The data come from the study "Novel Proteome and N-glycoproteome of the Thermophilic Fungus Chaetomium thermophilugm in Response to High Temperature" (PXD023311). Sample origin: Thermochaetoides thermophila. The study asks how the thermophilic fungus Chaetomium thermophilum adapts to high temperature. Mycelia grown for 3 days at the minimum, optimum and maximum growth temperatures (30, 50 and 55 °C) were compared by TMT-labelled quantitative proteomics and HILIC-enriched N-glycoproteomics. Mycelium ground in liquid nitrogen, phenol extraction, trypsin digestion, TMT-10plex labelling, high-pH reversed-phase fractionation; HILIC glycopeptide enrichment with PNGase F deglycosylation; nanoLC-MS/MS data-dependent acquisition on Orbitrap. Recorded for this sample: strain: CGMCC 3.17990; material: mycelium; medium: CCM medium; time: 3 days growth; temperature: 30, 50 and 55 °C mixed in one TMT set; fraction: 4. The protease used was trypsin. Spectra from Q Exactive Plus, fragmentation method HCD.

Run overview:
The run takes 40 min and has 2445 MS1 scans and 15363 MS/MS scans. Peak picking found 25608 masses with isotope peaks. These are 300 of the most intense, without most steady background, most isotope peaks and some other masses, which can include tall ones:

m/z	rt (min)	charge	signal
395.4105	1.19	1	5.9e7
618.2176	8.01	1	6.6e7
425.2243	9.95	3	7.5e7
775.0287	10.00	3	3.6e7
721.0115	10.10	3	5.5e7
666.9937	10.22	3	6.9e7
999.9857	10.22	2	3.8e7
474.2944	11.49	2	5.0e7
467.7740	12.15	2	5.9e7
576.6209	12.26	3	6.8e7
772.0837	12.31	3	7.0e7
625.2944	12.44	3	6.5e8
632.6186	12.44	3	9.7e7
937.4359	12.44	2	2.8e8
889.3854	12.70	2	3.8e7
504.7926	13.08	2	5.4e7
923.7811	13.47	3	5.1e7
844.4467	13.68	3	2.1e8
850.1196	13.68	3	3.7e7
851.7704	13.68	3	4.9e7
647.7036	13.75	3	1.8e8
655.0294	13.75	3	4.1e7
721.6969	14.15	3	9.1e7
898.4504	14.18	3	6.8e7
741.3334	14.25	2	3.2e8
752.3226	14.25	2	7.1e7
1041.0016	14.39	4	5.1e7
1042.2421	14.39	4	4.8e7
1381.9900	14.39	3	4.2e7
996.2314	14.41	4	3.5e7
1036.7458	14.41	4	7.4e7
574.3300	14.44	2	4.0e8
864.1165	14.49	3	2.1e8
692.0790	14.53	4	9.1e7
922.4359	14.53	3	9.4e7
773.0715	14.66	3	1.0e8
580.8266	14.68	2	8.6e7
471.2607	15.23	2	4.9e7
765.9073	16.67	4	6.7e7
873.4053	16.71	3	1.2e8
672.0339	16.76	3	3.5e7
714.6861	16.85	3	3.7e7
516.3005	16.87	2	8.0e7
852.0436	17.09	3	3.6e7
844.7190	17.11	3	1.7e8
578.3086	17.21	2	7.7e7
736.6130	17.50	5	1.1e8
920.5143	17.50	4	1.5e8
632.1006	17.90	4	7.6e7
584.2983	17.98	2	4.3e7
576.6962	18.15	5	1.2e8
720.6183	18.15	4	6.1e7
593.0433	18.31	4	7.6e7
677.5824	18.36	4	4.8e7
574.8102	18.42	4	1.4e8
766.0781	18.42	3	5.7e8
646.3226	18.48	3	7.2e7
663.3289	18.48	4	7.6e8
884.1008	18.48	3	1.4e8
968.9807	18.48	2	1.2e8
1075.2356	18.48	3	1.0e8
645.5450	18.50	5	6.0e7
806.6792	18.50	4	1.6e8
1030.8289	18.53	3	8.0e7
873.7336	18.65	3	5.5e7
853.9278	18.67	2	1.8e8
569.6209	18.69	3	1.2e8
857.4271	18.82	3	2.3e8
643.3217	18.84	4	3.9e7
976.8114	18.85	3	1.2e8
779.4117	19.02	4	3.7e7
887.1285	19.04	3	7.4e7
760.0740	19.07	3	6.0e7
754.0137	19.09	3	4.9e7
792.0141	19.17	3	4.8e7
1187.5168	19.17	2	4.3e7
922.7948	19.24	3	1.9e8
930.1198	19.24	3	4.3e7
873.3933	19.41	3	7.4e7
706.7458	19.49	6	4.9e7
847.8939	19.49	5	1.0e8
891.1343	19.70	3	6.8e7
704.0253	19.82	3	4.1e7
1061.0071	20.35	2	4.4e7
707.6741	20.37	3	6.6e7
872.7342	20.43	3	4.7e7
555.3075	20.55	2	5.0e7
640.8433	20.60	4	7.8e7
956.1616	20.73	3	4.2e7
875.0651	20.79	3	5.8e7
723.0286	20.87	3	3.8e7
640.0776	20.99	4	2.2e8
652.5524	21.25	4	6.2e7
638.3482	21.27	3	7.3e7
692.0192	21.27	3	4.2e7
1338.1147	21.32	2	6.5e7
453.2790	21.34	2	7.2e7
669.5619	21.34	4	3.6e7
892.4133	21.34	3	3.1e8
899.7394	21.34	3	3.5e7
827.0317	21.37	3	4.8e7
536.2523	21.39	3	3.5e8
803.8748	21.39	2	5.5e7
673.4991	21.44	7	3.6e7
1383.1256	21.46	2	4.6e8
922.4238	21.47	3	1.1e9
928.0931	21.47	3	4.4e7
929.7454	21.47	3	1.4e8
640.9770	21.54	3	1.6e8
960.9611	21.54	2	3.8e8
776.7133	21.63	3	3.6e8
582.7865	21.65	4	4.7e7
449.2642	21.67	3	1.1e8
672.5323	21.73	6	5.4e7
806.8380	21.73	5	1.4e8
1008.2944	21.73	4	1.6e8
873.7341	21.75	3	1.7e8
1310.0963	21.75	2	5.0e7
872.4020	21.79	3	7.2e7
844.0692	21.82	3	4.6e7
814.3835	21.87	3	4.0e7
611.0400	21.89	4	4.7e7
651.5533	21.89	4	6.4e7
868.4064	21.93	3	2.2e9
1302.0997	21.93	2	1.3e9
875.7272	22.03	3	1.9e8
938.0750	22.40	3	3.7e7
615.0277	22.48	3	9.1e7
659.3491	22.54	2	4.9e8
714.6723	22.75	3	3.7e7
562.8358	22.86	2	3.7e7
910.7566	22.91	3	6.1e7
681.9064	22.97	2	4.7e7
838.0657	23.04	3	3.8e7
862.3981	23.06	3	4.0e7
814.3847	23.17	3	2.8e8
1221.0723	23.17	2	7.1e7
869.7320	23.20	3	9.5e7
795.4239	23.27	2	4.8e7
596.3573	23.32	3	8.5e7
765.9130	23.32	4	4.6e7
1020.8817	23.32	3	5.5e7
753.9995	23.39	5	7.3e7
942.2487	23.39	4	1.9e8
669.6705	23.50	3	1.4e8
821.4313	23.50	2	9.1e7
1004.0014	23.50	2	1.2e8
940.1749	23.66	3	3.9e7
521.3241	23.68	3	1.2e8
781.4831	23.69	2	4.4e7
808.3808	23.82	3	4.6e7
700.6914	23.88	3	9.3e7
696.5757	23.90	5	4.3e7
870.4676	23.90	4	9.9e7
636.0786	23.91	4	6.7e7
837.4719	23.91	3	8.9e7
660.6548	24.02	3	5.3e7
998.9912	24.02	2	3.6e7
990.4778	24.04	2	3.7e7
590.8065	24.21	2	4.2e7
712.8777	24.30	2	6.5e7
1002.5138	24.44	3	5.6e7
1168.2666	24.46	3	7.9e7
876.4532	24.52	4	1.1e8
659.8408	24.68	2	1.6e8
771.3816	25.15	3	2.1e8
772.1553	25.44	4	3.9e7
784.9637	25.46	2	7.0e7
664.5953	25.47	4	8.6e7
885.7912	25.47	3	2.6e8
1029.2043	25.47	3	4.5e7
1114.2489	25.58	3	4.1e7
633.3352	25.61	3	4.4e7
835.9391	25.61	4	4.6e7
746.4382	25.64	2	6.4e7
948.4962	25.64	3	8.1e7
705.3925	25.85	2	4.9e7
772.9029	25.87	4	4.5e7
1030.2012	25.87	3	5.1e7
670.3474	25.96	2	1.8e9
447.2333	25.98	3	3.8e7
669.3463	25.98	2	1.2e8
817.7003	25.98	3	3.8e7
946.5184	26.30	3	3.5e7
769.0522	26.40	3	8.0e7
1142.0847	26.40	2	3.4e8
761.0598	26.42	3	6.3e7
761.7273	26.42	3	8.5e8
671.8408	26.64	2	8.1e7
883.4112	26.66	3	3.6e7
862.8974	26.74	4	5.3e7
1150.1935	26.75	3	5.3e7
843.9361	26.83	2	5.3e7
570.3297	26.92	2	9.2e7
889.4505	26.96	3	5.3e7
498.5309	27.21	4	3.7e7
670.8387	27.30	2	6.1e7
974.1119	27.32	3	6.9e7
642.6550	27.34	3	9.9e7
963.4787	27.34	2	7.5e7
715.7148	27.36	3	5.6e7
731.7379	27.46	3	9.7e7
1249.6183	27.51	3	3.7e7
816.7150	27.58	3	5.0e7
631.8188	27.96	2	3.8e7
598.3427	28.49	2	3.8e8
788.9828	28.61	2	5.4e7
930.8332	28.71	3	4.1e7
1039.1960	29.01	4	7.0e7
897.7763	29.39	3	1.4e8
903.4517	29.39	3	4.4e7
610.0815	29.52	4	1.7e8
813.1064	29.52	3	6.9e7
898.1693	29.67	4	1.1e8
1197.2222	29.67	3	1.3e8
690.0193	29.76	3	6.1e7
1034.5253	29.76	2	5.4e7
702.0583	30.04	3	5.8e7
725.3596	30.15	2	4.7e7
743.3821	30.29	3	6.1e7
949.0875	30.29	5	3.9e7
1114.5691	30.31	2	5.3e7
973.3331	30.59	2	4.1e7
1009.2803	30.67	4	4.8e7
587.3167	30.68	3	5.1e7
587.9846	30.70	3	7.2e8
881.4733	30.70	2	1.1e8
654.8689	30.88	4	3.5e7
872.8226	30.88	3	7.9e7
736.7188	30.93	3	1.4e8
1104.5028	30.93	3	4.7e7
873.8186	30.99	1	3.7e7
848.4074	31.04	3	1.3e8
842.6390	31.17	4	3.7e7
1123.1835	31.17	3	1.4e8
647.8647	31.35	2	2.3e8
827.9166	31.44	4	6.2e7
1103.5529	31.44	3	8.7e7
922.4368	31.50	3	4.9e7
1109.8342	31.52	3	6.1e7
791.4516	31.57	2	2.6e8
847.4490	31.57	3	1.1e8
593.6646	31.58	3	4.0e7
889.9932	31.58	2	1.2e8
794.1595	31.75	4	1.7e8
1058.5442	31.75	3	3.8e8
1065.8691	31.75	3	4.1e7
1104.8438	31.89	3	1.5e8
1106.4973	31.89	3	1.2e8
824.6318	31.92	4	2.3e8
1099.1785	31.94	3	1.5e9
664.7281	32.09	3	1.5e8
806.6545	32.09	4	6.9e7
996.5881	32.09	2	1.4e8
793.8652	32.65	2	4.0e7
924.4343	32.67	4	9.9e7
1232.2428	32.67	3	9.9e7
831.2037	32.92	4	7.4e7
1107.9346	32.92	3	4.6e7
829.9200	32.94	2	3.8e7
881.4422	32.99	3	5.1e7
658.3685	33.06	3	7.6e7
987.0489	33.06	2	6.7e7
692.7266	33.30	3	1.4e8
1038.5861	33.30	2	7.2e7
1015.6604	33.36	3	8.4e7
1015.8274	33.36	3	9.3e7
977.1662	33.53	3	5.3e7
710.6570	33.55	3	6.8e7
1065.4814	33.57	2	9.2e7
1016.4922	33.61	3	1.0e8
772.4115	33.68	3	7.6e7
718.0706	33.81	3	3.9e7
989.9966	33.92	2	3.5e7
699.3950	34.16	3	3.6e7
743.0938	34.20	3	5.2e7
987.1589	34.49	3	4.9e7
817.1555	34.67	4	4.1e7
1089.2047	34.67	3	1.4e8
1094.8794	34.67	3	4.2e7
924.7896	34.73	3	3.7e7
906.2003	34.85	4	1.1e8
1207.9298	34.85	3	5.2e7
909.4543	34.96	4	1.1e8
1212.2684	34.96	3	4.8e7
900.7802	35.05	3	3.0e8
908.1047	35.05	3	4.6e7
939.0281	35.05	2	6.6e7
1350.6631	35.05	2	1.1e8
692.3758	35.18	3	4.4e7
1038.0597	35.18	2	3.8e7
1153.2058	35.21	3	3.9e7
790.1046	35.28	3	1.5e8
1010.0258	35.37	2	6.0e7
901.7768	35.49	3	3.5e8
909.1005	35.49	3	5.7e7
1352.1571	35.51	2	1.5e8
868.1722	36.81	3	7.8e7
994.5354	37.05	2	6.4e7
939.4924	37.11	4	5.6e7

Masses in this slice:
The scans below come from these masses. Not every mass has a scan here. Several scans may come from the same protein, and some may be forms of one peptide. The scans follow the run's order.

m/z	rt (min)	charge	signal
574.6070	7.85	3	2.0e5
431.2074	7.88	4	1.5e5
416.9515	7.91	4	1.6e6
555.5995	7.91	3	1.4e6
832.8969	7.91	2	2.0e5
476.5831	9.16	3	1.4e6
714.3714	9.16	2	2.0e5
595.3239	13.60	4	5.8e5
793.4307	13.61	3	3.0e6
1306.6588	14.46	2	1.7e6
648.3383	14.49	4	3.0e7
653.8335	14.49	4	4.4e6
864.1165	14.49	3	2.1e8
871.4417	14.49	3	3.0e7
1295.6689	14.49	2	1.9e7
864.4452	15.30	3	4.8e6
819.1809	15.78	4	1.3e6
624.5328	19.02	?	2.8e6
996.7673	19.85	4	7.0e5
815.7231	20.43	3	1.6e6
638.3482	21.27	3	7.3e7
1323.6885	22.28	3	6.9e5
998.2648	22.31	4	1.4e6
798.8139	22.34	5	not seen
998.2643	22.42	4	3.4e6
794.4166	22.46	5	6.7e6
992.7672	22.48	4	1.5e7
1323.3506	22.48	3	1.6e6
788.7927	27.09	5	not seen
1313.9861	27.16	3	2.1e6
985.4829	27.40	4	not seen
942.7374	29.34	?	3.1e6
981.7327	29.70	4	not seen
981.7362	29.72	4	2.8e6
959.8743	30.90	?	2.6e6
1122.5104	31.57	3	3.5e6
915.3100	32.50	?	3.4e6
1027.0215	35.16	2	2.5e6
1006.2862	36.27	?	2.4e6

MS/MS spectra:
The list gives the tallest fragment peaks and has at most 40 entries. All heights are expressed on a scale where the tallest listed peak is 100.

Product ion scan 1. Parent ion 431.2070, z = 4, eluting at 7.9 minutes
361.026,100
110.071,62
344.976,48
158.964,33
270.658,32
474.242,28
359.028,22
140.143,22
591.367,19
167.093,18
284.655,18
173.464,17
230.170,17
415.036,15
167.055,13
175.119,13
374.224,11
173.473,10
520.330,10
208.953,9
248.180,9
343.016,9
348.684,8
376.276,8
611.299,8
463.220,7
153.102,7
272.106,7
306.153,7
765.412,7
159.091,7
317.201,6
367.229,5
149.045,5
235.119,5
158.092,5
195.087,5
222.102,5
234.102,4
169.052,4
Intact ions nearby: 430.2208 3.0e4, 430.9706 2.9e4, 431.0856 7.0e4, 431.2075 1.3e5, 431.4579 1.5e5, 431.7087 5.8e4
Annotation: imm. H = 110.071 | y1-NH3 = 158.092 | imm. W = 159.091 | y1 = 175.119 | whole tag = 230.170 | b3++ = 284.655 | y5++ = 306.153 | b1 = 317.201 | b4++ = 348.684 | b2 = 374.224 | b6++ = 463.220 | y4 = 474.242 | y5 = 611.299
Best match: (tmt)-SGH(cam)QNDWHGQNR
How sure: 0.90
Runners-up: -

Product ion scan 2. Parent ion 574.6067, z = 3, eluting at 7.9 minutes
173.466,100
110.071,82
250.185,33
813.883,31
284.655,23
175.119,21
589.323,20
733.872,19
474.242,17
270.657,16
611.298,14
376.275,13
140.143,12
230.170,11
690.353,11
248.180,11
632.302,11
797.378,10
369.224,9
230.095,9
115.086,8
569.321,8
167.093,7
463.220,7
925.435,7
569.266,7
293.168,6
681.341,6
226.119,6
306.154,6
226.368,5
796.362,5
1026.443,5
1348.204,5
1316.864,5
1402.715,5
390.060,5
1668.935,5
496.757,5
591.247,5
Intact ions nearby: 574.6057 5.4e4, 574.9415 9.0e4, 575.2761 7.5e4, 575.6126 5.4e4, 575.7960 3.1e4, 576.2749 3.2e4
The same neutral mass as scan 1, at another charge and at about the same time. The peaks in common include scan 1's b3++, b6++, y1, y4, y5 and y5++.
Annotation: imm. H = 110.071 | y1 = 175.119 | whole tag = 230.170 | b3++ = 284.655 | y5++ = 306.154 | b6++ = 463.220 | y4 = 474.242 | y5 = 611.298 | y6 = 797.378 | b6 = 925.435 | y8 = 1026.443
Best match: (tmt)-SGH(cam)QNDWHGQNR
How sure: 0.70
Runners-up: -

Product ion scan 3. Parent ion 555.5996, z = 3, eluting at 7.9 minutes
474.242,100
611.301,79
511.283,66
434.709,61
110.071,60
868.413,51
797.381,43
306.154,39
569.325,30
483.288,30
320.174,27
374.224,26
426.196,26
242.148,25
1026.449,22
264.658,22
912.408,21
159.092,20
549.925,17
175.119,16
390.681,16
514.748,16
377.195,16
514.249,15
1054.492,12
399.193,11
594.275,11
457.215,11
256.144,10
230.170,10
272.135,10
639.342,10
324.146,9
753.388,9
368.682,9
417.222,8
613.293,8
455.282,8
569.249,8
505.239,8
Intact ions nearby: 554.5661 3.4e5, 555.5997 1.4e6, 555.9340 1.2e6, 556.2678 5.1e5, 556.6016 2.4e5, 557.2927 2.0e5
Compared with scan 1, this peptide measures about 57.02 Da lighter. The peaks in common include that scan's b2, y1, y4, y5 and y5++. Moved by the same mass, divided by the ion's charge: that scan's b3++ to 256.144, b4++ to 320.174, b6++ to 434.709.
Annotation: imm. H = 110.071 | imm. W = 159.092 | y1 = 175.119 | whole tag = 230.170 | b3++ = 256.144 | y2-NH3 = 272.135 | y5++ = 306.154 | b4++ = 320.174 | internal-WH = 324.146 | b5-NH3++ = 368.682 | b2 = 374.224 | b5++ = 377.195 | y6-NH3++ = 390.681 | y6++ = 399.193 | y3 = 417.222 | b6-NH3++ = 426.196 | b6++ = 434.709 | y4-NH3 = 457.215 | y4 = 474.242 | a3 = 483.288 | b3 = 511.283 | precursor-NH3+++ = 549.925 | y9-NH3++ = 569.249 | y5-NH3 = 594.275 | y5 = 611.301 | b4 = 639.342 | b5 = 753.388 | y6 = 797.381 | b6 = 868.413 | y7 = 912.408 | y8 = 1026.449 | b7 = 1054.492
Best match: (tmt)-SGHQNDWHGQNR
How sure: 0.99
Runners-up: -

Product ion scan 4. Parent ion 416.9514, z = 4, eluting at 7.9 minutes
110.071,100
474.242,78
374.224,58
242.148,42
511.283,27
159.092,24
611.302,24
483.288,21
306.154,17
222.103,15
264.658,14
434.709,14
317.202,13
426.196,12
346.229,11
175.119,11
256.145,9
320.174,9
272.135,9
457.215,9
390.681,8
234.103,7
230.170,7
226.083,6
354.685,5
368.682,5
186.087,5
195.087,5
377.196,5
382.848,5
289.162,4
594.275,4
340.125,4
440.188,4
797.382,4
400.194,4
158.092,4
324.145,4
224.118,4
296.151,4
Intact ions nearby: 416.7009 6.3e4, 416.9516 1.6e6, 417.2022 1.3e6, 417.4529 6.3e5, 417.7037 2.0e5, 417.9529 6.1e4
Same neutral mass as scan 3, in a different charge state and at about the same time. Shared peaks include scan 3's b4++, b5++, b6++, y1, y4, y5, y5++ and y6.
Annotation: imm. H = 110.071 | y1-NH3 = 158.092 | imm. W = 159.092 | y1 = 175.119 | internal-GQ = 186.087 | internal-GH = 195.087 | whole tag = 230.170 | b3++ = 256.145 | y2-NH3 = 272.135 | y2 = 289.162 | internal-WH-CO = 296.151 | y5++ = 306.154 | b1 = 317.202 | b4++ = 320.174 | internal-WH = 324.145 | a2 = 346.229 | b5-NH3++ = 368.682 | b2 = 374.224 | b5++ = 377.196 | y6-NH3++ = 390.681 | y3-NH3 = 400.194 | b6-NH3++ = 426.196 | b6++ = 434.709 | y4-NH3 = 457.215 | y4 = 474.242 | a3 = 483.288 | b3 = 511.283 | y5-NH3 = 594.275 | y5 = 611.302 | y6 = 797.382
Best match: (tmt)-SGHQNDWHGQNR
How sure: 0.99
Runners-up: -

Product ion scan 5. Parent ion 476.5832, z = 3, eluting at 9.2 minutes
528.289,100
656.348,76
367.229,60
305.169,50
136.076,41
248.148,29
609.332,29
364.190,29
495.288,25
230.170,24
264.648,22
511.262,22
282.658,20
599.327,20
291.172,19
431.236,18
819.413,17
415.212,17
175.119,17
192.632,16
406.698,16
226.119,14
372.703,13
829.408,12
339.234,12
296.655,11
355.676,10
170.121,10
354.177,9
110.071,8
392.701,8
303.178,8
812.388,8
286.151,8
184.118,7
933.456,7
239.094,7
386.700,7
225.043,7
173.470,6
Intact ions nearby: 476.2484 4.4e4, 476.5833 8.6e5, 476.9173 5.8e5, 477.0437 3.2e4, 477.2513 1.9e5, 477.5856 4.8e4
Annotation: imm. H = 110.071 | imm. Y = 136.076 | y1 = 175.119 | b1++ = 184.118 | internal-PQ = 226.119 | whole tag = 230.170 | b2++ = 248.148 | y4++ = 264.648 | y2-NH3 = 286.151 | b3-NH3++ = 296.655 | y2 = 303.178 | b3++ = 305.169 | a1 = 339.234 | internal-PQQ = 354.177 | b1 = 367.229 | b4++ = 386.700 | b5-NH3++ = 406.698 | b5++ = 415.212 | y3 = 431.236 | b2 = 495.288 | y4-NH3 = 511.262 | y4 = 528.289 | y5 = 599.327 | b3 = 609.332 | y6 = 656.348 | b5-NH3 = 812.388 | y7 = 819.413 | b5 = 829.408 | y8 = 933.456
Best match: (tmt)-HQNYGAPQQR
How sure: 0.99
Runners-up: -

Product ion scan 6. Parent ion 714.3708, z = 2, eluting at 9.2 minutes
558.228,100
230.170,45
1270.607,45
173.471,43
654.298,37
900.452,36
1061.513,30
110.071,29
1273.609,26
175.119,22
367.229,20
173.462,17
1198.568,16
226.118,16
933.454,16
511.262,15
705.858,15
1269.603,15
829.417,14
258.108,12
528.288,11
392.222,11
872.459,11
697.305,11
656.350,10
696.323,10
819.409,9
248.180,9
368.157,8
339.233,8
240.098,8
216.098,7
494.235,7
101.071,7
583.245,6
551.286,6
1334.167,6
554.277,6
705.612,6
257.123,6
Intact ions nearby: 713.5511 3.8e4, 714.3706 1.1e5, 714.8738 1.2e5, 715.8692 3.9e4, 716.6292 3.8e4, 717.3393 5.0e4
Same neutral mass as scan 5, in a different charge state and at about the same time. Recurring here: scan 5's b1, b5, y1, y4, y6, y7 and y8.
Annotation: imm. Q = 101.071 | imm. H = 110.071 | y1 = 175.119 | internal-GAP = 226.118 | whole tag = 230.170 | a1 = 339.233 | b1 = 367.229 | y4-NH3 = 511.262 | y4 = 528.288 | b8-H2O++ = 554.277 | y6 = 656.350 | precursor-NH3++ = 705.858 | y7 = 819.409 | b5 = 829.417 | a6 = 872.459 | b6 = 900.452 | y8 = 933.454 | y9 = 1061.513
Best match: (tmt)-HQNYGAPQQR
How sure: 0.99
Runners-up: -

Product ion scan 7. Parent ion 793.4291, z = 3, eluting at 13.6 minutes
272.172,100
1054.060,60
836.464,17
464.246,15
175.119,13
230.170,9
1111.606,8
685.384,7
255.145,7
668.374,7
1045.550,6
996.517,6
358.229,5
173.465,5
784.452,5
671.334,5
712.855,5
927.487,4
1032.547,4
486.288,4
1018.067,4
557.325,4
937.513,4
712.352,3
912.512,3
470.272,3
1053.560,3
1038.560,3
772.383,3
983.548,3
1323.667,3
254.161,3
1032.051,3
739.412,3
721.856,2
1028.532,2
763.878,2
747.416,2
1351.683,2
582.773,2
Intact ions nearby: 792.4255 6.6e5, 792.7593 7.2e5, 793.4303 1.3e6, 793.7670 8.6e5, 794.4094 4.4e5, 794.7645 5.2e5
Annotation: y1 = 175.119 | whole tag = 230.170 | y2-H2O = 254.161 | y2-NH3 = 255.145 | y2 = 272.172 | b1 = 358.229 | b2 = 486.288 | b3 = 557.325 | y6-NH3 = 671.334 | b4 = 685.384 | y7-NH3 = 772.383 | b5 = 784.452 | b6 = 912.512 | b15-NH3++ = 937.513 | b7 = 983.548 | b17-NH3++ = 1045.550 | b17++ = 1054.060 | b8 = 1111.606
Best match: (tmt)-QQAQVQAQPQRPTTVTDPR
How sure: 0.99
Runners-up: -

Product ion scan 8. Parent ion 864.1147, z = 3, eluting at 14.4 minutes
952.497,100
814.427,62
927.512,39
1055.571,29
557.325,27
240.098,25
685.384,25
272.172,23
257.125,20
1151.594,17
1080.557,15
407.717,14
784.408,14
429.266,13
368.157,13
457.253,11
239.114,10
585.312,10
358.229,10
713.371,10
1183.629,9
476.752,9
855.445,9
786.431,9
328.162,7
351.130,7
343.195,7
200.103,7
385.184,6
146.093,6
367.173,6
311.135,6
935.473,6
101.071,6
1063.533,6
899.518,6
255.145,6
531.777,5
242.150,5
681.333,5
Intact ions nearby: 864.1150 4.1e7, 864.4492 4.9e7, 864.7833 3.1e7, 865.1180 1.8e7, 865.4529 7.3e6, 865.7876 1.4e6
Annotation: imm. Q = 101.071 | internal-AQ = 200.103 | internal-LQ = 242.150 | y2-NH3 = 255.145 | internal-QQ = 257.125 | y2 = 272.172 | internal-AQQ = 328.162 | b1 = 358.229 | internal-QQQ = 385.184 | b2 = 429.266 | y4 = 457.253 | y9++ = 476.752 | b3 = 557.325 | y5 = 585.312 | b4 = 685.384 | y6 = 713.371 | y7 = 784.408 | a5 = 786.431 | b5 = 814.427 | y8 = 855.445 | a6 = 899.518 | b6 = 927.512 | y9-NH3 = 935.473 | y9 = 952.497 | b7 = 1055.571 | y10-NH3 = 1063.533 | y10 = 1080.557 | y11 = 1151.594 | b8 = 1183.629
Best match: (tmt)-QAQQELQQQQAQPAAQQGQPR
How sure: 0.99
Runners-up: -

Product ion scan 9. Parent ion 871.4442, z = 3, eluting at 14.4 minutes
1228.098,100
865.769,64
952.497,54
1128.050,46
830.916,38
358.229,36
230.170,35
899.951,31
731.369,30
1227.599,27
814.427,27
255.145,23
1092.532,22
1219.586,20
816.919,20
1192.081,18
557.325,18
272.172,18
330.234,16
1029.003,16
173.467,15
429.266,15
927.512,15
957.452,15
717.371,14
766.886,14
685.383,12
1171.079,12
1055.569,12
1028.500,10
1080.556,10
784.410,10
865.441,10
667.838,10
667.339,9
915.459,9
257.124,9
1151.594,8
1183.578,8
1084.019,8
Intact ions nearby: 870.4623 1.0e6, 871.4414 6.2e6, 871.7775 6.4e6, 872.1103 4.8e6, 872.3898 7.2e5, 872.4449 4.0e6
Annotation: no ion series assigned
Best match: no peptide assigned

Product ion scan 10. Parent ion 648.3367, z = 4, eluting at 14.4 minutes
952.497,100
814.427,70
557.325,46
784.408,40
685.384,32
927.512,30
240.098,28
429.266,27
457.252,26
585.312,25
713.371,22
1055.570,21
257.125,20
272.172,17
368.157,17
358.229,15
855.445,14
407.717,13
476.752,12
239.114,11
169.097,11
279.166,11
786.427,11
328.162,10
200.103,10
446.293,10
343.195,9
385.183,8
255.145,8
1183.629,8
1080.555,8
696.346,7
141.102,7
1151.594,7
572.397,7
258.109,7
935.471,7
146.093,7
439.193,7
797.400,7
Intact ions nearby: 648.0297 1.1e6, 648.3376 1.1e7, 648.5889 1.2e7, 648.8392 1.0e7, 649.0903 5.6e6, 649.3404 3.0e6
Same neutral mass as scan 8, in a different charge state and at about the same time. Shared peaks include scan 8's y5, y6, y7, y8, y9, y9++, y10 and y11.
Annotation: internal-PA-CO = 141.102 | internal-PA = 169.097 | internal-AQ = 200.103 | internal-QE-H2O = 240.098 | y2-NH3 = 255.145 | internal-QQ = 257.125 | internal-QE = 258.109 | y2 = 272.172 | internal-AQQ = 328.162 | b1 = 358.229 | internal-QQQ = 385.183 | b2 = 429.266 | y4 = 457.252 | y9++ = 476.752 | b3 = 557.325 | y5 = 585.312 | b4 = 685.384 | y6-NH3 = 696.346 | y6 = 713.371 | y7 = 784.408 | a5 = 786.427 | b5-NH3 = 797.400 | b5 = 814.427 | y8 = 855.445 | b6 = 927.512 | y9-NH3 = 935.471 | y9 = 952.497 | b7 = 1055.570 | y10 = 1080.555 | y11 = 1151.594 | b8 = 1183.629
Best match: (tmt)-QAQQELQQQQAQPAAQQGQPR
How sure: 0.99
Runners-up: -

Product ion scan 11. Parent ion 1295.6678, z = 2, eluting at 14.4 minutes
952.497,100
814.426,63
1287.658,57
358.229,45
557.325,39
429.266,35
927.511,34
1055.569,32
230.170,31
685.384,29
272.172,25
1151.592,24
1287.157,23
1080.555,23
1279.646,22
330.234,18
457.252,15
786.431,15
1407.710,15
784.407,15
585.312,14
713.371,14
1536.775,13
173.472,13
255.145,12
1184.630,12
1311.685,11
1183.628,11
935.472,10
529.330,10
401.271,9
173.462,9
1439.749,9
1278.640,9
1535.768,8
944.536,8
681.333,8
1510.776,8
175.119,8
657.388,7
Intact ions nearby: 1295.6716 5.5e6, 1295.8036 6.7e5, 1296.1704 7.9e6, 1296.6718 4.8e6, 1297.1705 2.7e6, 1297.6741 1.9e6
Same neutral mass as scan 8, at another charge and at about the same time. Shared peaks include that scan's y2, y4, y5, y6, y7, y9, y10 and y11.
Annotation: y1 = 175.119 | whole tag = 230.170 | y2-NH3 = 255.145 | y2 = 272.172 | a1 = 330.234 | b1 = 358.229 | a2 = 401.271 | b2 = 429.266 | y4 = 457.252 | a3 = 529.330 | b3 = 557.325 | y5 = 585.312 | a4 = 657.388 | b4 = 685.384 | y6 = 713.371 | y7 = 784.407 | a5 = 786.431 | b5 = 814.426 | b6 = 927.511 | y9-NH3 = 935.472 | y9 = 952.497 | b7 = 1055.569 | y10 = 1080.555 | y11 = 1151.592 | b8 = 1183.628 | b8 M+1 = 1184.630 | y12 = 1279.646 | precursor-NH3++ = 1287.157 | precursor-NH3++ M+1 = 1287.658 | b9 = 1311.685 | y13 = 1407.710 | b10 = 1439.749 | b11 = 1510.776 | y14 = 1535.768 | y14 M+1 = 1536.775
Best match: (tmt)-QAQQELQQQQAQPAAQQGQPR
How sure: 0.99
Runners-up: -

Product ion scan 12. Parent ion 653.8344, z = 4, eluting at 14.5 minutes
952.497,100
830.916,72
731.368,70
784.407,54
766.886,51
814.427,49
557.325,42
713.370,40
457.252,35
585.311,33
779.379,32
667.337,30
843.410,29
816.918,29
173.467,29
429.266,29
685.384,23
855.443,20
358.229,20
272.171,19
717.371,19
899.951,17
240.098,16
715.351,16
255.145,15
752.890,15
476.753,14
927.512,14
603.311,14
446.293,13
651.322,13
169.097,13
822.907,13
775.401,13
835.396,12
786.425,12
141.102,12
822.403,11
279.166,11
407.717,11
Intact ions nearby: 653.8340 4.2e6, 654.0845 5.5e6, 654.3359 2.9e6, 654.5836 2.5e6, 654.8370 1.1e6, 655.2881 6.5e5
Annotation: no ion series assigned
Best match: unidentified

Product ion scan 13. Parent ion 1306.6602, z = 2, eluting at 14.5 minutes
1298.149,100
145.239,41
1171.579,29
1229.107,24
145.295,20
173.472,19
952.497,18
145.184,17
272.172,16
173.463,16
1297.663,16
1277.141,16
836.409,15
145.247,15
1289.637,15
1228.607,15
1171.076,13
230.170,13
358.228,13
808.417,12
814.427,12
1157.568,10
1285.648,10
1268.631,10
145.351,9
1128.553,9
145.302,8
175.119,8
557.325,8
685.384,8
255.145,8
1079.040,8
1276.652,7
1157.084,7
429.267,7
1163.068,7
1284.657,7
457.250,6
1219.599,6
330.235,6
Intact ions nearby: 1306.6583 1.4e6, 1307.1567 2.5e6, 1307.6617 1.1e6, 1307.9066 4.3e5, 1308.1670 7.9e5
Annotation: y1 = 175.119 | whole tag = 230.170 | y2-NH3 = 255.145 | y2 = 272.172 | a1 = 330.235 | b1 = 358.228 | b2 = 429.267 | y4 = 457.250 | b3 = 557.325 | b4 = 685.384 | a5 = 808.417 | b5 = 836.409 | y9 = 952.497 | precursor-H2O++ = 1297.663 | precursor-NH3++ = 1298.149
Best match: (tmt)-QAQQELQQQQAQPAAQQGQPR + a sodium ion in place of a proton (+21.982 Da) (site open)
How sure: 0.40
Runners-up: -

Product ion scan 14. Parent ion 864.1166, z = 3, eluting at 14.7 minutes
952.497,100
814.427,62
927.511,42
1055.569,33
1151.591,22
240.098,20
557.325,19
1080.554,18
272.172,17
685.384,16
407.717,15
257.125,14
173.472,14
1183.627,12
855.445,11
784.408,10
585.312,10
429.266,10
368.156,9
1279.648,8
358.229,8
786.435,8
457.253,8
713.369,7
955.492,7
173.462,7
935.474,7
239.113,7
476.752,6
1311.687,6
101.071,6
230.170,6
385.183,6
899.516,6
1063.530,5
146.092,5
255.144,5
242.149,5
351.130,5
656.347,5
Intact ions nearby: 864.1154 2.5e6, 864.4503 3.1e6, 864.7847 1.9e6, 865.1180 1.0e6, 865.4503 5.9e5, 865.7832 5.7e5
The same precursor as scan 8 and at about the same time. Recurring here: scan 8's y5, y6, y7, y8, y9, y9++, y10 and y11.
Annotation: imm. Q = 101.071 | whole tag = 230.170 | internal-LQ = 242.149 | y2-NH3 = 255.144 | internal-QQ = 257.125 | y2 = 272.172 | b1 = 358.229 | internal-QQQ = 385.183 | b2 = 429.266 | y4 = 457.253 | y9++ = 476.752 | b3 = 557.325 | y5 = 585.312 | b4 = 685.384 | y6 = 713.369 | y7 = 784.408 | a5 = 786.435 | b5 = 814.427 | y8 = 855.445 | a6 = 899.516 | b6 = 927.511 | y9-NH3 = 935.474 | y9 = 952.497 | b7 = 1055.569 | y10-NH3 = 1063.530 | y10 = 1080.554 | y11 = 1151.591 | b8 = 1183.627 | y12 = 1279.648 | b9 = 1311.687
Best match: (tmt)-QAQQELQQQQAQPAAQQGQPR
How sure: 0.99
Runners-up: -

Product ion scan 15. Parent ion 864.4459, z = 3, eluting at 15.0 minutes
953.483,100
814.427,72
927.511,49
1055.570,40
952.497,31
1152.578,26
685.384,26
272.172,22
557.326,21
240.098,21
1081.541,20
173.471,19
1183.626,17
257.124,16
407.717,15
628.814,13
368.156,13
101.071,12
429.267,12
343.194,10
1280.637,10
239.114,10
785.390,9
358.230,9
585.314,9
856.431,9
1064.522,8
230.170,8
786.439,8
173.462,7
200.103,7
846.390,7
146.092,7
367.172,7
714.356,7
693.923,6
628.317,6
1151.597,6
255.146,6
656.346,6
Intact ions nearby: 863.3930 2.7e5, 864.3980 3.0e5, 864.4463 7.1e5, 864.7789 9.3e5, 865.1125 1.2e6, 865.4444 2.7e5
Against scan 14, the neutral mass is about 0.99 Da heavier. The peaks in common include that scan's b3, b4, b5, b6, b7, b8, y2 and y5. Moved by the same mass: that scan's y6 to 714.356, y7 to 785.390, y8 to 856.431, y9 to 953.483, y10 to 1081.541.
Annotation: imm. Q = 101.071 | internal-AQ = 200.103 | whole tag = 230.170 | y2-NH3 = 255.146 | internal-QQ = 257.124 | y2 = 272.172 | b1 = 358.230 | b2 = 429.267 | b3 = 557.326 | y5 = 585.314 | b4 = 685.384 | y6 = 714.356 | y7 = 785.390 | b5 = 814.427 | y8 = 856.431 | b6 = 927.511 | y9 = 953.483 | b7 = 1055.570 | y10-NH3 = 1064.522 | y10 = 1081.541 | y11 = 1152.578 | b8 = 1183.626 | y12 = 1280.637
Best match: (tmt)-QAQQELQQQQAQPAAQ(deam)QGQPR
How sure: 0.90
Runners-up: (tmt)-QAQQELQQQQAQPAAQQGQ(deam)PR (confidence 0.05)

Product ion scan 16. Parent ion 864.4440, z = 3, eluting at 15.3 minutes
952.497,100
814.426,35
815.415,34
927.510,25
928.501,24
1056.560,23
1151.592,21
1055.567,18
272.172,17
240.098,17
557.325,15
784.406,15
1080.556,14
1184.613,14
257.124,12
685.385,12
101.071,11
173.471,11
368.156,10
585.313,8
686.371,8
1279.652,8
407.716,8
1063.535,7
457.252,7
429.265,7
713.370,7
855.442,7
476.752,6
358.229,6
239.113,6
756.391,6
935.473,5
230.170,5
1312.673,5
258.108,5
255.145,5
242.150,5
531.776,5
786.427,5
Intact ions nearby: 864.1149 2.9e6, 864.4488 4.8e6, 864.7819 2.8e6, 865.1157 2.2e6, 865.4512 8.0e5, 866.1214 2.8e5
Same precursor as scan 15 and at about the same time. A modification may sit on another residue here, which would move the fragments between the two sites. Recurring here: scan 15's b2, b3, b4, b5, b6, b7, y2 and y5.
Annotation: imm. Q = 101.071 | whole tag = 230.170 | internal-QE-H2O = 240.098 | internal-LQ = 242.150 | y2-NH3 = 255.145 | internal-QQ = 257.124 | internal-QE = 258.108 | y2 = 272.172 | b1 = 358.229 | b2 = 429.265 | y4 = 457.252 | y9++ = 476.752 | b3 = 557.325 | y5 = 585.313 | b4 = 685.385 | y6 = 713.370 | y7 = 784.406 | a5 = 786.427 | b5 = 814.426 | y8 = 855.442 | b6 = 927.510 | y9-NH3 = 935.473 | y9 = 952.497 | b7 = 1055.567 | y10-NH3 = 1063.535 | y10 = 1080.556 | y11 = 1151.592 | b8 = 1184.613 | y12 = 1279.652 | b9 = 1312.673
Best match: (tmt)-QAQQELQQ(deam)QQAQPAAQQGQPR
How sure: 0.55
Runners-up: (tmt)-QAQQELQ(deam)QQQAQPAAQQGQPR (confidence 0.40)

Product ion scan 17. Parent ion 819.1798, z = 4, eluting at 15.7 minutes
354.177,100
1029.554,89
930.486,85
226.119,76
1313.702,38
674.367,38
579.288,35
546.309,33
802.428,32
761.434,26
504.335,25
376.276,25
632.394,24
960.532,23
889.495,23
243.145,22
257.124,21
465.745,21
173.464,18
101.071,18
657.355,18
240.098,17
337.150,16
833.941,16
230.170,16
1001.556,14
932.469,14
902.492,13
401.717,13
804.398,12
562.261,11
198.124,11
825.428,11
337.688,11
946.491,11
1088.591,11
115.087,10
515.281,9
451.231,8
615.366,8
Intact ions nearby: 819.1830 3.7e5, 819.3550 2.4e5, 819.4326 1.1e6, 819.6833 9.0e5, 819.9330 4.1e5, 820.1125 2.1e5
Annotation: imm. Q = 101.071 | internal-PQ-CO = 198.124 | internal-PQ = 226.119 | whole tag = 230.170 | internal-QQ = 257.124 | internal-PQQ = 354.177 | y1 = 376.276 | internal-PQQP = 451.231 | y2 = 504.335 | b3 = 546.309 | internal-PQQPQ = 579.288 | y3-NH3 = 615.366 | y3 = 632.394 | y9++ = 657.355 | b4 = 674.367 | y4 = 761.434 | b5 = 802.428 | y12-NH3++ = 825.428 | y12++ = 833.941 | y5 = 889.495 | a6 = 902.492 | b6 = 930.486 | y14++ = 946.491 | y6 = 960.532 | a7 = 1001.556 | b7 = 1029.554 | y7 = 1088.591 | y9 = 1313.702
Best match: (tmt)-TSQQQQVPQQPQPQQPQQAQEQQK(tmt)
How sure: 0.99
Runners-up: -

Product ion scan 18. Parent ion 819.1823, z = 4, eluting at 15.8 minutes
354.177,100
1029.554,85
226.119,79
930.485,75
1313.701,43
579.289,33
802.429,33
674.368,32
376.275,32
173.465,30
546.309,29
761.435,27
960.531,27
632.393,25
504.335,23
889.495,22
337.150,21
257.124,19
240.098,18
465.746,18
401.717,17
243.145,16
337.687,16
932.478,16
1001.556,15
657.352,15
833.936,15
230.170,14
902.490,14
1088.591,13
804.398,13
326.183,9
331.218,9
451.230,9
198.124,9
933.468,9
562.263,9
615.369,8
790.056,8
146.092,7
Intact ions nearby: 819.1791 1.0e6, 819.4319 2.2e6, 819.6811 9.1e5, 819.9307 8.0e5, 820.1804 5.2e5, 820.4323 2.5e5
Same precursor as scan 17 and at about the same time. Recurring here: scan 17's y3, y4, y5, y6, y7, y9, y9++ and y12++.
Annotation: internal-PQ-CO = 198.124 | internal-PQ = 226.119 | whole tag = 230.170 | internal-QQ = 257.124 | b1 = 331.218 | internal-PQQ = 354.177 | y1 = 376.275 | internal-PQQP = 451.230 | y2 = 504.335 | b3 = 546.309 | internal-PQQPQ = 579.289 | y3-NH3 = 615.369 | y3 = 632.393 | y9++ = 657.352 | b4 = 674.368 | y4 = 761.435 | b5 = 802.429 | y12++ = 833.936 | y5 = 889.495 | a6 = 902.490 | b6 = 930.485 | y6 = 960.531 | a7 = 1001.556 | b7 = 1029.554 | y7 = 1088.591 | y9 = 1313.701
Best match: (tmt)-TSQQQQVPQQPQPQQPQQAQEQQK(tmt)
How sure: 0.99
Runners-up: -

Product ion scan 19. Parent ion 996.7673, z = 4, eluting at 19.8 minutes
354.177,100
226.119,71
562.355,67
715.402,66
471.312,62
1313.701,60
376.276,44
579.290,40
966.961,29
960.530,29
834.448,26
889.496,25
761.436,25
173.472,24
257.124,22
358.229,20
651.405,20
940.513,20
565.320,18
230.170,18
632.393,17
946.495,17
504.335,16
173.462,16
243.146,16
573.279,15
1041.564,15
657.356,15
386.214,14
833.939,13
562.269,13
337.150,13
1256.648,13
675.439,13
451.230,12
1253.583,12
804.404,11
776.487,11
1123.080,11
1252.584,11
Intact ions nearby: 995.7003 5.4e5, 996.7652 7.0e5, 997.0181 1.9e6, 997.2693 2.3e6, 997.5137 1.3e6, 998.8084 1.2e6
Relative to scan 18, the neutral mass is about 710.34 Da heavier. Shared peaks include that scan's y2, y3, y4, y5, y6, y9, y9++ and y12++. Moved by the same mass: that scan's b1 to 1041.564 (b7 here), b3 to 1256.648 (b9 here).
Annotation: internal-PQ = 226.119 | whole tag = 230.170 | internal-QQ = 257.124 | internal-PQQ = 354.177 | b1 = 358.229 | y1 = 376.276 | internal-PQQP = 451.230 | b2 = 471.312 | y2 = 504.335 | internal-PQQPQ = 579.290 | y3 = 632.393 | b4-CH4SO = 651.405 | y9++ = 657.356 | b4 = 715.402 | y4 = 761.436 | y12++ = 833.939 | y5 = 889.496 | b6 = 940.513 | y14++ = 946.495 | y6 = 960.530 | b7 = 1041.564 | y17++ = 1123.080 | b9 = 1256.648 | y9 = 1313.701
Best match: (tmt)-QLPM(ox)PQTSQQQQVPQQPQPQQPQQAQEQQK(tmt)
How sure: 0.99
Runners-up: -

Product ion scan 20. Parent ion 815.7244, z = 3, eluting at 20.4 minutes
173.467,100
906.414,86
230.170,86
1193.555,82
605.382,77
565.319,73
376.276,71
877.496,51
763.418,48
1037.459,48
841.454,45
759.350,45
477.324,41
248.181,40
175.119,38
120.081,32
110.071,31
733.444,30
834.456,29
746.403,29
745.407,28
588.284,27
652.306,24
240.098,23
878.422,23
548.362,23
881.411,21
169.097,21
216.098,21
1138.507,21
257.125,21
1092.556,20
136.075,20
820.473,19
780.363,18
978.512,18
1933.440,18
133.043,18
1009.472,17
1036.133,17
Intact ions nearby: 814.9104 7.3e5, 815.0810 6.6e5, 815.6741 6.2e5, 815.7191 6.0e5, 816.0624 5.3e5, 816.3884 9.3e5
Annotation: imm. F = 120.081 | whole tag = 230.170 | internal-QGA = 257.125 | y1 = 376.276 | y2 = 477.324 | y3 = 548.362 | b4 = 588.284 | y4 = 605.382 | y5 = 733.444 | b7 = 759.350 | y6 = 820.473 | y7 = 877.496 | a8 = 878.422 | b8 = 906.414 | b9 = 1037.459 | b10 = 1138.507
Best match: (tmt)-GGEDGGGFMTSSQQGSQGATK(tmt)
How sure: 0.99
Runners-up: -

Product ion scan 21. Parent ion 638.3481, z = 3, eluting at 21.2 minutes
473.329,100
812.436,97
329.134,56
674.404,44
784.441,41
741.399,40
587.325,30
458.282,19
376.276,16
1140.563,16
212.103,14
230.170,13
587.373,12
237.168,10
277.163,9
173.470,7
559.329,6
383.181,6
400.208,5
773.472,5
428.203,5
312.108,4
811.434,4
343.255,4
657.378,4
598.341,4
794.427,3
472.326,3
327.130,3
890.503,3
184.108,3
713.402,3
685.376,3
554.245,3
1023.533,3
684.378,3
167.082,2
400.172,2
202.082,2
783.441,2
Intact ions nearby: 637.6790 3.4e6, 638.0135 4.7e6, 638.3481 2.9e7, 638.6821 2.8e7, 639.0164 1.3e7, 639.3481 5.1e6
Annotation: whole tag = 230.170 | y2++ = 237.168 | y1 = 376.276 | y2 = 473.329 | y3 = 587.373
Best match: (tmt)-GLRSC(cam)AEHWNPK(tmt)
How sure: 0.40
Runners-up: -

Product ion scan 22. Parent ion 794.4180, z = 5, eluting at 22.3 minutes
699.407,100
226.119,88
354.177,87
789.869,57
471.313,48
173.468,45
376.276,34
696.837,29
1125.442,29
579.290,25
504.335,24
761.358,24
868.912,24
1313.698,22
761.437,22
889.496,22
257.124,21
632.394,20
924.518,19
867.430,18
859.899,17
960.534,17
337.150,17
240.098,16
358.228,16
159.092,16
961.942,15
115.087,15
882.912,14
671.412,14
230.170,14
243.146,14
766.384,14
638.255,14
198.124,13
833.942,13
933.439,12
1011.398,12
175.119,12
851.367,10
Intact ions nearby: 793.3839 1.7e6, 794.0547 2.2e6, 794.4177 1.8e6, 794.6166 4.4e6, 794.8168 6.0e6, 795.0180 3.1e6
Against scan 19, this peptide measures about 15.99 Da lighter. Recurring here: scan 19's y1, y2, y3, y4, y5, y6, y9 and y12++. Moved by the same mass: that scan's b4 to 699.407, b6 to 924.518.
Annotation: whole tag = 230.170 | internal-PQQ = 354.177 | b1 = 358.228 | y1 = 376.276 | b2 = 471.313 | y2 = 504.335 | internal-PQQPQ = 579.290 | y3 = 632.394 | a4 = 671.412 | b4 = 699.407 | y4 = 761.437 | y12++ = 833.942 | y5 = 889.496 | b6 = 924.518 | y6 = 960.534 | y9 = 1313.698
Best match: (tmt)-QLPMPQTSQQQQVPQQPQPQQPQQAQEQQK(tmt)
How sure: 0.90
Runners-up: -

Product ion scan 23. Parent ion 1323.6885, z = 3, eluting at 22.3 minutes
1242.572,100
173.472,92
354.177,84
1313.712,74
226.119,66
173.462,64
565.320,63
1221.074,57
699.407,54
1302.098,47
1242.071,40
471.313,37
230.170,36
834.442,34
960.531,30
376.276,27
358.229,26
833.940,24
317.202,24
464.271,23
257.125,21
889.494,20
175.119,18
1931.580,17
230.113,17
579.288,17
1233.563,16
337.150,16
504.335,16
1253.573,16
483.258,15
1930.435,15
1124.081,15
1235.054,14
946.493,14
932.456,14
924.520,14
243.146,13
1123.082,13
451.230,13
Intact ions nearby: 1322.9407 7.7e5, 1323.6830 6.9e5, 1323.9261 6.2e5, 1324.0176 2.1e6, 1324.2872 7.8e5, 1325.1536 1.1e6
Annotation: whole tag = 230.170 | internal-PQQ = 354.177 | b1 = 358.229 | y1 = 376.276 | internal-PQQP = 451.230 | b2 = 471.313 | y2 = 504.335 | internal-PQQPQ = 579.288 | b4 = 699.407 | y12++ = 833.940 | y12++ M+1 = 834.442 | y5 = 889.494 | b6 = 924.520 | y14++ = 946.493 | y6 = 960.531 | y17++ = 1123.082 | y9 = 1313.712
Best match: (tmt)-QLPMPQTSQQQQVPQQPQPQQPQQAQEQQK(tmt) at M+1
How sure: 0.80
Runners-up: -

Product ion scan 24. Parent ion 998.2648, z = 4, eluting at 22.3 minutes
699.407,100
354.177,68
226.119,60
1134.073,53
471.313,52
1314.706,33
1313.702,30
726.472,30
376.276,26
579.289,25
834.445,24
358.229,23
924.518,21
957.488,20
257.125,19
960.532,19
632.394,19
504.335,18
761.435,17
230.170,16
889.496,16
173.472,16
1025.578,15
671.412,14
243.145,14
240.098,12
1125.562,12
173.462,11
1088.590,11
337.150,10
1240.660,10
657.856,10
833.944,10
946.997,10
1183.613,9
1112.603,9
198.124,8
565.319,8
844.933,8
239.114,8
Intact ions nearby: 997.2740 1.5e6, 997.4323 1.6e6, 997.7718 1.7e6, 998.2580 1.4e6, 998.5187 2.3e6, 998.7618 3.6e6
Annotation: no ion series assigned
Best match: no reliable match

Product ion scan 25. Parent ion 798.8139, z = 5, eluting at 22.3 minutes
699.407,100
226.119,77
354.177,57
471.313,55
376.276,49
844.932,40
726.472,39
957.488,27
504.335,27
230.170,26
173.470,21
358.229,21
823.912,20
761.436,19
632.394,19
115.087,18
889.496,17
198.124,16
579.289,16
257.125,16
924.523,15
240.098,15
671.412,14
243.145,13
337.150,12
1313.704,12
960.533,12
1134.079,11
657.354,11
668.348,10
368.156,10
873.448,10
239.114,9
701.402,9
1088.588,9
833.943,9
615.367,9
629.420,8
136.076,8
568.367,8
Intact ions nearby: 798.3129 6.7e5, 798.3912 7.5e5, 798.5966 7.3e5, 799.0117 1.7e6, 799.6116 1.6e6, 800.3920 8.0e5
Annotation: no ion series assigned
Best match: none found

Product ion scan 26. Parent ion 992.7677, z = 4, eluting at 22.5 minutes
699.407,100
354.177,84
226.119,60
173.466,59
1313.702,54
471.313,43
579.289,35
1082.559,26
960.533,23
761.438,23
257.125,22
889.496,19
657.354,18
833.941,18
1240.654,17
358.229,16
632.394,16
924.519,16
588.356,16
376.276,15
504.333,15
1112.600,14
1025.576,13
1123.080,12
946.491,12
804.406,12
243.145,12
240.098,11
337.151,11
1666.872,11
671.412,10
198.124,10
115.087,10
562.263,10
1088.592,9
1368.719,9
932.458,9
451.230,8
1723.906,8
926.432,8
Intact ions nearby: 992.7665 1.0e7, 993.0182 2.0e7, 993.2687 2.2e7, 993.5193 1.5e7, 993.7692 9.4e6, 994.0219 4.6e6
Same neutral mass as scan 22, at another charge and at about the same time. The peaks in common include scan 22's y1, y2, y3, y4, y5, y6, y9 and y12++.
Annotation: internal-PQ-CO = 198.124 | internal-PQ = 226.119 | internal-QQ = 257.125 | internal-PQQ = 354.177 | b1 = 358.229 | y1 = 376.276 | internal-PQQP = 451.230 | b2 = 471.313 | y2 = 504.333 | internal-PQQPQ = 579.289 | y3 = 632.394 | y9++ = 657.354 | a4 = 671.412 | b4 = 699.407 | y4 = 761.438 | y12++ = 833.941 | y5 = 889.496 | b6 = 924.519 | y14++ = 946.491 | y6 = 960.533 | b7 = 1025.576 | y7 = 1088.592 | b8 = 1112.600 | y17++ = 1123.080 | b9 = 1240.654 | y9 = 1313.702 | b10 = 1368.719 | y12 = 1666.872 | b13 = 1723.906
Best match: (tmt)-QLPMPQTSQQQQVPQQPQPQQPQQAQEQQK(tmt)
How sure: 0.99
Runners-up: -

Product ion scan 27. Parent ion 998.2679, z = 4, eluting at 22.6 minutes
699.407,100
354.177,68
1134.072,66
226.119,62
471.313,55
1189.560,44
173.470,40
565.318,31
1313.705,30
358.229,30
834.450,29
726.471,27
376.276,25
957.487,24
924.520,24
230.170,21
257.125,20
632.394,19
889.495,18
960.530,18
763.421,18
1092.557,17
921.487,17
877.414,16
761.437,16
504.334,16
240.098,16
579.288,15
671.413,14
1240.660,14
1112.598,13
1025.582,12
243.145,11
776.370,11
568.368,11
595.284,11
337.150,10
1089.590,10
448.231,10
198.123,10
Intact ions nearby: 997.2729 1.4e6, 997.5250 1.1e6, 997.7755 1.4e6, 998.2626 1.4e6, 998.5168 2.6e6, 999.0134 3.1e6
Annotation: no ion series assigned
Best match: unassigned

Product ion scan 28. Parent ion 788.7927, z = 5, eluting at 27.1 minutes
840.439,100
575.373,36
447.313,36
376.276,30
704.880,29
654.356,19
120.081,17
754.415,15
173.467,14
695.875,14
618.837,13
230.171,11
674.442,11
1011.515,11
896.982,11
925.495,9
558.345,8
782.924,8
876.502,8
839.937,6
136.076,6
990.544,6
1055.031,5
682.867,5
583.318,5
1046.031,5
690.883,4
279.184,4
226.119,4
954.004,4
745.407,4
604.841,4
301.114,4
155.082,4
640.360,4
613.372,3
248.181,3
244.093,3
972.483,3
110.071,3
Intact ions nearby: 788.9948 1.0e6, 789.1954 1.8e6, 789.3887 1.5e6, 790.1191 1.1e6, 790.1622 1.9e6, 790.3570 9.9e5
Annotation: imm. F = 120.081 | internal-GP = 155.082 | internal-PQ = 226.119 | whole tag = 230.171 | internal-DQ = 244.093 | internal-DQG = 301.114 | y1 = 376.276 | y2 = 447.313 | y3-NH3 = 558.345 | y3 = 575.373 | b10++ = 583.318 | b11++ = 618.837 | b12++ = 654.356 | y4 = 674.442 | b13-H2O++ = 695.875 | b13++ = 704.880 | b14-H2O++ = 745.407 | b14++ = 754.415 | b15++ = 782.924 | b16++ = 840.439 | y6 = 876.502 | b17++ = 896.982 | b18++ = 925.495 | b19++ = 954.004 | y7 = 990.544 | b20++ = 1011.515 | b21-H2O++ = 1046.031 | b21++ = 1055.031
Best match: (tmt)-GGPQRPGQTGAATVGDIGGDSM(ox)FVDQGFNSDVQAK(tmt) at M+1
How sure: 0.90
Runners-up: -

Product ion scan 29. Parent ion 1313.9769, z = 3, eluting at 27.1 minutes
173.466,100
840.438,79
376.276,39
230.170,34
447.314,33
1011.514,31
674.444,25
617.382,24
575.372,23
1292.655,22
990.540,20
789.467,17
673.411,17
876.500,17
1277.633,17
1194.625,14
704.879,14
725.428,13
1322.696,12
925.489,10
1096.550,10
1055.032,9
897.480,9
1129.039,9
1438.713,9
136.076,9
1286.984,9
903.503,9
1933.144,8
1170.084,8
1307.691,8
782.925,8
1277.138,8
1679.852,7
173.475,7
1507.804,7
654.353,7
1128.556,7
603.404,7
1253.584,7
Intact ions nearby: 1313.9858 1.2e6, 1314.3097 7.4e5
Annotation: whole tag = 230.170 | y1 = 376.276 | y2 = 447.314 | y3 = 575.372 | b12++ = 654.353 | y4 = 674.444 | b13++ = 704.879 | b5 = 725.428 | b15++ = 782.925 | y5 = 789.467 | b16++ = 840.438 | y6 = 876.500 | b18++ = 925.489 | y7 = 990.540 | b20++ = 1011.514 | b21++ = 1055.032 | b22++ = 1128.556 | y9 = 1194.625 | b12 = 1307.691 | y10 = 1322.696 | b14 = 1507.804 | b16 = 1679.852
Best match: (tmt)-GGPQRPGQTGAATVGDIGGDSM(ox)FVDQGFNSDVQAK(tmt) at M+1
How sure: 0.80
Runners-up: (tmt)-GGPQRPGQTGAATVGDIGGDSM(ox)FVDQ(deam)GFNSDVQAK(tmt) (confidence 0.15)

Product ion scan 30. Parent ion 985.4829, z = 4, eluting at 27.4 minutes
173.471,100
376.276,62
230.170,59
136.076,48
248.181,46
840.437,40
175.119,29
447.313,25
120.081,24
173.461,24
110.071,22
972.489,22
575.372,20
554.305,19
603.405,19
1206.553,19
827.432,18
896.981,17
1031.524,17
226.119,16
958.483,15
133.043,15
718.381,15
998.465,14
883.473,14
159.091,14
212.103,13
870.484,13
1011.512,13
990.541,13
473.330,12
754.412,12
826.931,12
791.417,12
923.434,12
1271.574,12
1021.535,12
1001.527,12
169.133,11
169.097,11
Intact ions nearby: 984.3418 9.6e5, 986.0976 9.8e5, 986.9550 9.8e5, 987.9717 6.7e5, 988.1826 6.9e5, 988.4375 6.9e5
Annotation: imm. F = 120.081 | whole tag = 230.170 | y1 = 376.276 | y2 = 447.313 | y3 = 575.372 | b14++ = 754.412 | b16++ = 840.437 | b17++ = 896.981 | y7 = 990.541 | b20++ = 1011.512
Best match: (tmt)-GGPQRPGQTGAATVGDIGGDSM(ox)FVDQGFNSDVQAK(tmt)
How sure: 0.60
Runners-up: -

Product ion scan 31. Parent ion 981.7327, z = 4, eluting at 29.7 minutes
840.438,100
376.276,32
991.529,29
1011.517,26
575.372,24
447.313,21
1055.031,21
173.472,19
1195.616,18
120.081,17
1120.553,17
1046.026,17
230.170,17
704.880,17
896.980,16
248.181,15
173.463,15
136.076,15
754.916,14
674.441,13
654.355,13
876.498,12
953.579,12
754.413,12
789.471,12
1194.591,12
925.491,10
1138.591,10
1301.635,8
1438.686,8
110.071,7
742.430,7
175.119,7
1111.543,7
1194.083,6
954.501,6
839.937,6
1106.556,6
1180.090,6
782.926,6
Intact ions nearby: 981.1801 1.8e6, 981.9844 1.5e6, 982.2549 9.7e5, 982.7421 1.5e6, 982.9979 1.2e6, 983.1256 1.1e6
Annotation: imm. F = 120.081 | whole tag = 230.170 | y1 = 376.276 | y2 = 447.313 | y3 = 575.372 | b12++ = 654.355 | y4 = 674.441 | b13++ = 704.880 | b14++ = 754.413 | b14++ M+1 = 754.916 | b15++ = 782.926 | y5 = 789.471 | b16++ = 840.438 | y6 = 876.498 | b17++ = 896.980 | b18++ = 925.491 | y7 = 991.529 | b20++ = 1011.517 | b21-H2O++ = 1046.026 | b21++ = 1055.031 | b22-H2O++ = 1111.543 | b22++ = 1120.553 | y8 = 1138.591 | b23++ = 1194.083 | b23++ M+1 = 1194.591 | y9 = 1195.616
Best match: (tmt)-GGPQRPGQTGAATVGDIGGDSMFVDQGFN(deam)SDVQAK(tmt)
How sure: 0.98
Runners-up: -

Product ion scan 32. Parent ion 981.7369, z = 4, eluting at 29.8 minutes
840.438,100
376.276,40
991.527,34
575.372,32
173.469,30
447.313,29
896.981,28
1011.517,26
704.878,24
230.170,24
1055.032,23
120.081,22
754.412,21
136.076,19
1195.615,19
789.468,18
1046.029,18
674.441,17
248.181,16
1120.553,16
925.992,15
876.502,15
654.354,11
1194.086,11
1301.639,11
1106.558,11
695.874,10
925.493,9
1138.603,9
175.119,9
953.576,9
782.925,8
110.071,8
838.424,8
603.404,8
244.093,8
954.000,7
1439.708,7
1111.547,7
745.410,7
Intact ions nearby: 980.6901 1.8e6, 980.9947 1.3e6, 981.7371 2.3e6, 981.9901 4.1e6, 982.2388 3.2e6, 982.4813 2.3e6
The same precursor as scan 31 and at about the same time. Recurring here: that scan's y2, y3, y4, y5, y6, y7, y8 and y9.
Annotation: imm. F = 120.081 | whole tag = 230.170 | internal-DQ = 244.093 | y1 = 376.276 | y2 = 447.313 | y3 = 575.372 | b12++ = 654.354 | y4 = 674.441 | b13-H2O++ = 695.874 | b13++ = 704.878 | b14-H2O++ = 745.410 | b14++ = 754.412 | b15++ = 782.925 | y5 = 789.468 | b16++ = 840.438 | y6 = 876.502 | b17++ = 896.981 | b18++ = 925.493 | b18++ M+1 = 925.992 | b19++ = 954.000 | y7 = 991.527 | b20++ = 1011.517 | b21-H2O++ = 1046.029 | b21++ = 1055.032 | b22-H2O++ = 1111.547 | b22++ = 1120.553 | y8 = 1138.603 | b23++ = 1194.086 | y9 = 1195.615
Best match: (tmt)-GGPQRPGQTGAATVGDIGGDSMFVDQGFN(deam)SDVQAK(tmt)
How sure: 0.98
Runners-up: -

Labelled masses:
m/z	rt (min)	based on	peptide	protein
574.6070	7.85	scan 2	(tmt)-SGH(cam)QNDWHGQNR (uncertain)	ATP-dependent RNA helicase DHH1 (G0S2S5), if the peptide is right
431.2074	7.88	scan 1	(tmt)-SGH(cam)QNDWHGQNR	ATP-dependent RNA helicase DHH1 (G0S2S5)
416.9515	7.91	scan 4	(tmt)-SGHQNDWHGQNR	ATP-dependent RNA helicase DHH1 (G0S2S5)
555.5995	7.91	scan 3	(tmt)-SGHQNDWHGQNR	ATP-dependent RNA helicase DHH1 (G0S2S5)
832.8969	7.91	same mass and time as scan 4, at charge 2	(tmt)-SGHQNDWHGQNR	ATP-dependent RNA helicase DHH1 (G0S2S5)
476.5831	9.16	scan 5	(tmt)-HQNYGAPQQR	ATP-dependent RNA helicase DHH1 (G0S2S5)
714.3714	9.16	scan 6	(tmt)-HQNYGAPQQR	ATP-dependent RNA helicase DHH1 (G0S2S5)
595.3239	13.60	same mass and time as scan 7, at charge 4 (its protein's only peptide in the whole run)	(tmt)-QQAQVQAQPQRPTTVTDPR	F-box domain-containing protein (G0SGR3) (rests on one peptide)
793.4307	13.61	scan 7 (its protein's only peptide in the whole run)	(tmt)-QQAQVQAQPQRPTTVTDPR	F-box domain-containing protein (G0SGR3) (rests on one peptide)
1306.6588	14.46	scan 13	(tmt)-QAQQELQQQQAQPAAQQGQPR plus a sodium ion in place of a proton (+21.982 Da), site not determined (only a guess)	ATP-dependent RNA helicase DHH1 (G0S2S5), if the peptide is right
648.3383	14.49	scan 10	(tmt)-QAQQELQQQQAQPAAQQGQPR	ATP-dependent RNA helicase DHH1 (G0S2S5)
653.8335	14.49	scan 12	no label	-
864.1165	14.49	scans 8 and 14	(tmt)-QAQQELQQQQAQPAAQQGQPR	ATP-dependent RNA helicase DHH1 (G0S2S5)
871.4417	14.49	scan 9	no label	-
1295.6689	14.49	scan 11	(tmt)-QAQQELQQQQAQPAAQQGQPR	ATP-dependent RNA helicase DHH1 (G0S2S5)
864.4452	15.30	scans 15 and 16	(tmt)-QAQQELQQQQAQPAAQ(deam)QGQPR (site uncertain)	ATP-dependent RNA helicase DHH1 (G0S2S5)
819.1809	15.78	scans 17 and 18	(tmt)-TSQQQQVPQQPQPQQPQQAQEQQK(tmt)	ATP-dependent RNA helicase DHH1 (G0S2S5)
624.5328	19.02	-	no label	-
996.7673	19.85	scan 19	(tmt)-QLPM(ox)PQTSQQQQVPQQPQPQQPQQAQEQQK(tmt)	ATP-dependent RNA helicase DHH1 (G0S2S5)
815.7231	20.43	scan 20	(tmt)-GGEDGGGFMTSSQQGSQGATK(tmt)	Uncharacterized protein (G0S5S4)
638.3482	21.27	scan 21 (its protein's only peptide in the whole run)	(tmt)-GLRSC(cam)AEHWNPK(tmt) (only a guess)	Zn(2)-C6 fungal-type domain-containing protein (G0SF15), if the peptide is right (rests on one peptide)
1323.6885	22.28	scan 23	(tmt)-QLPMPQTSQQQQVPQQPQPQQPQQAQEQQK(tmt) at M+1 (uncertain)	ATP-dependent RNA helicase DHH1 (G0S2S5), if the peptide is right
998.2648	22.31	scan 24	no label	-
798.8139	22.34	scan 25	no label	-
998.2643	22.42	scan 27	no label	-
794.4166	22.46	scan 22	(tmt)-QLPMPQTSQQQQVPQQPQPQQPQQAQEQQK(tmt)	ATP-dependent RNA helicase DHH1 (G0S2S5)
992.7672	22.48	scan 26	(tmt)-QLPMPQTSQQQQVPQQPQPQQPQQAQEQQK(tmt)	ATP-dependent RNA helicase DHH1 (G0S2S5)
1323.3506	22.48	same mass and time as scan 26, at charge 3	(tmt)-QLPMPQTSQQQQVPQQPQPQQPQQAQEQQK(tmt)	ATP-dependent RNA helicase DHH1 (G0S2S5)
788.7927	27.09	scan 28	(tmt)-GGPQRPGQTGAATVGDIGGDSM(ox)FVDQGFNSDVQAK(tmt) at M+1	Uncharacterized protein (G0S5S4)
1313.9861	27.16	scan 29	(tmt)-GGPQRPGQTGAATVGDIGGDSM(ox)FVDQGFNSDVQAK(tmt) at M+1 (uncertain)	Uncharacterized protein (G0S5S4)
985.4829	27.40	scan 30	(tmt)-GGPQRPGQTGAATVGDIGGDSM(ox)FVDQGFNSDVQAK(tmt) (uncertain)	Uncharacterized protein (G0S5S4), if the peptide is right
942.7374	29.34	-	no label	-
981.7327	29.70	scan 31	(tmt)-GGPQRPGQTGAATVGDIGGDSMFVDQGFN(deam)SDVQAK(tmt)	Uncharacterized protein (G0S5S4)
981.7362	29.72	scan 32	(tmt)-GGPQRPGQTGAATVGDIGGDSMFVDQGFN(deam)SDVQAK(tmt)	Uncharacterized protein (G0S5S4)
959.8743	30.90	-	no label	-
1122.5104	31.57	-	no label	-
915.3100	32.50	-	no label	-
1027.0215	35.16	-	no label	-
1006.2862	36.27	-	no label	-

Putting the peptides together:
- Scans 1, 3, 4, 5, 6, 8, 10, 11, 14, 15, 16, 17, 18, 19, 22 and 26: 5 peptides of ATP-dependent RNA helicase DHH1 (CTHT_0018310, G0S2S5, Chaetomium thermophilum). These scans cover residues 438-500 and 537-546 of its 554 residues. Scans 2, 13 and 23 may belong here too.
- Scans 20, 28, 29, 31 and 32: 2 peptides of Uncharacterized protein (CTHT_0033440, G0S5S4, Chaetomium thermophilum). These scans cover residues 12-32 and 170-204 of its 273 residues. Scan 30 may belong here too.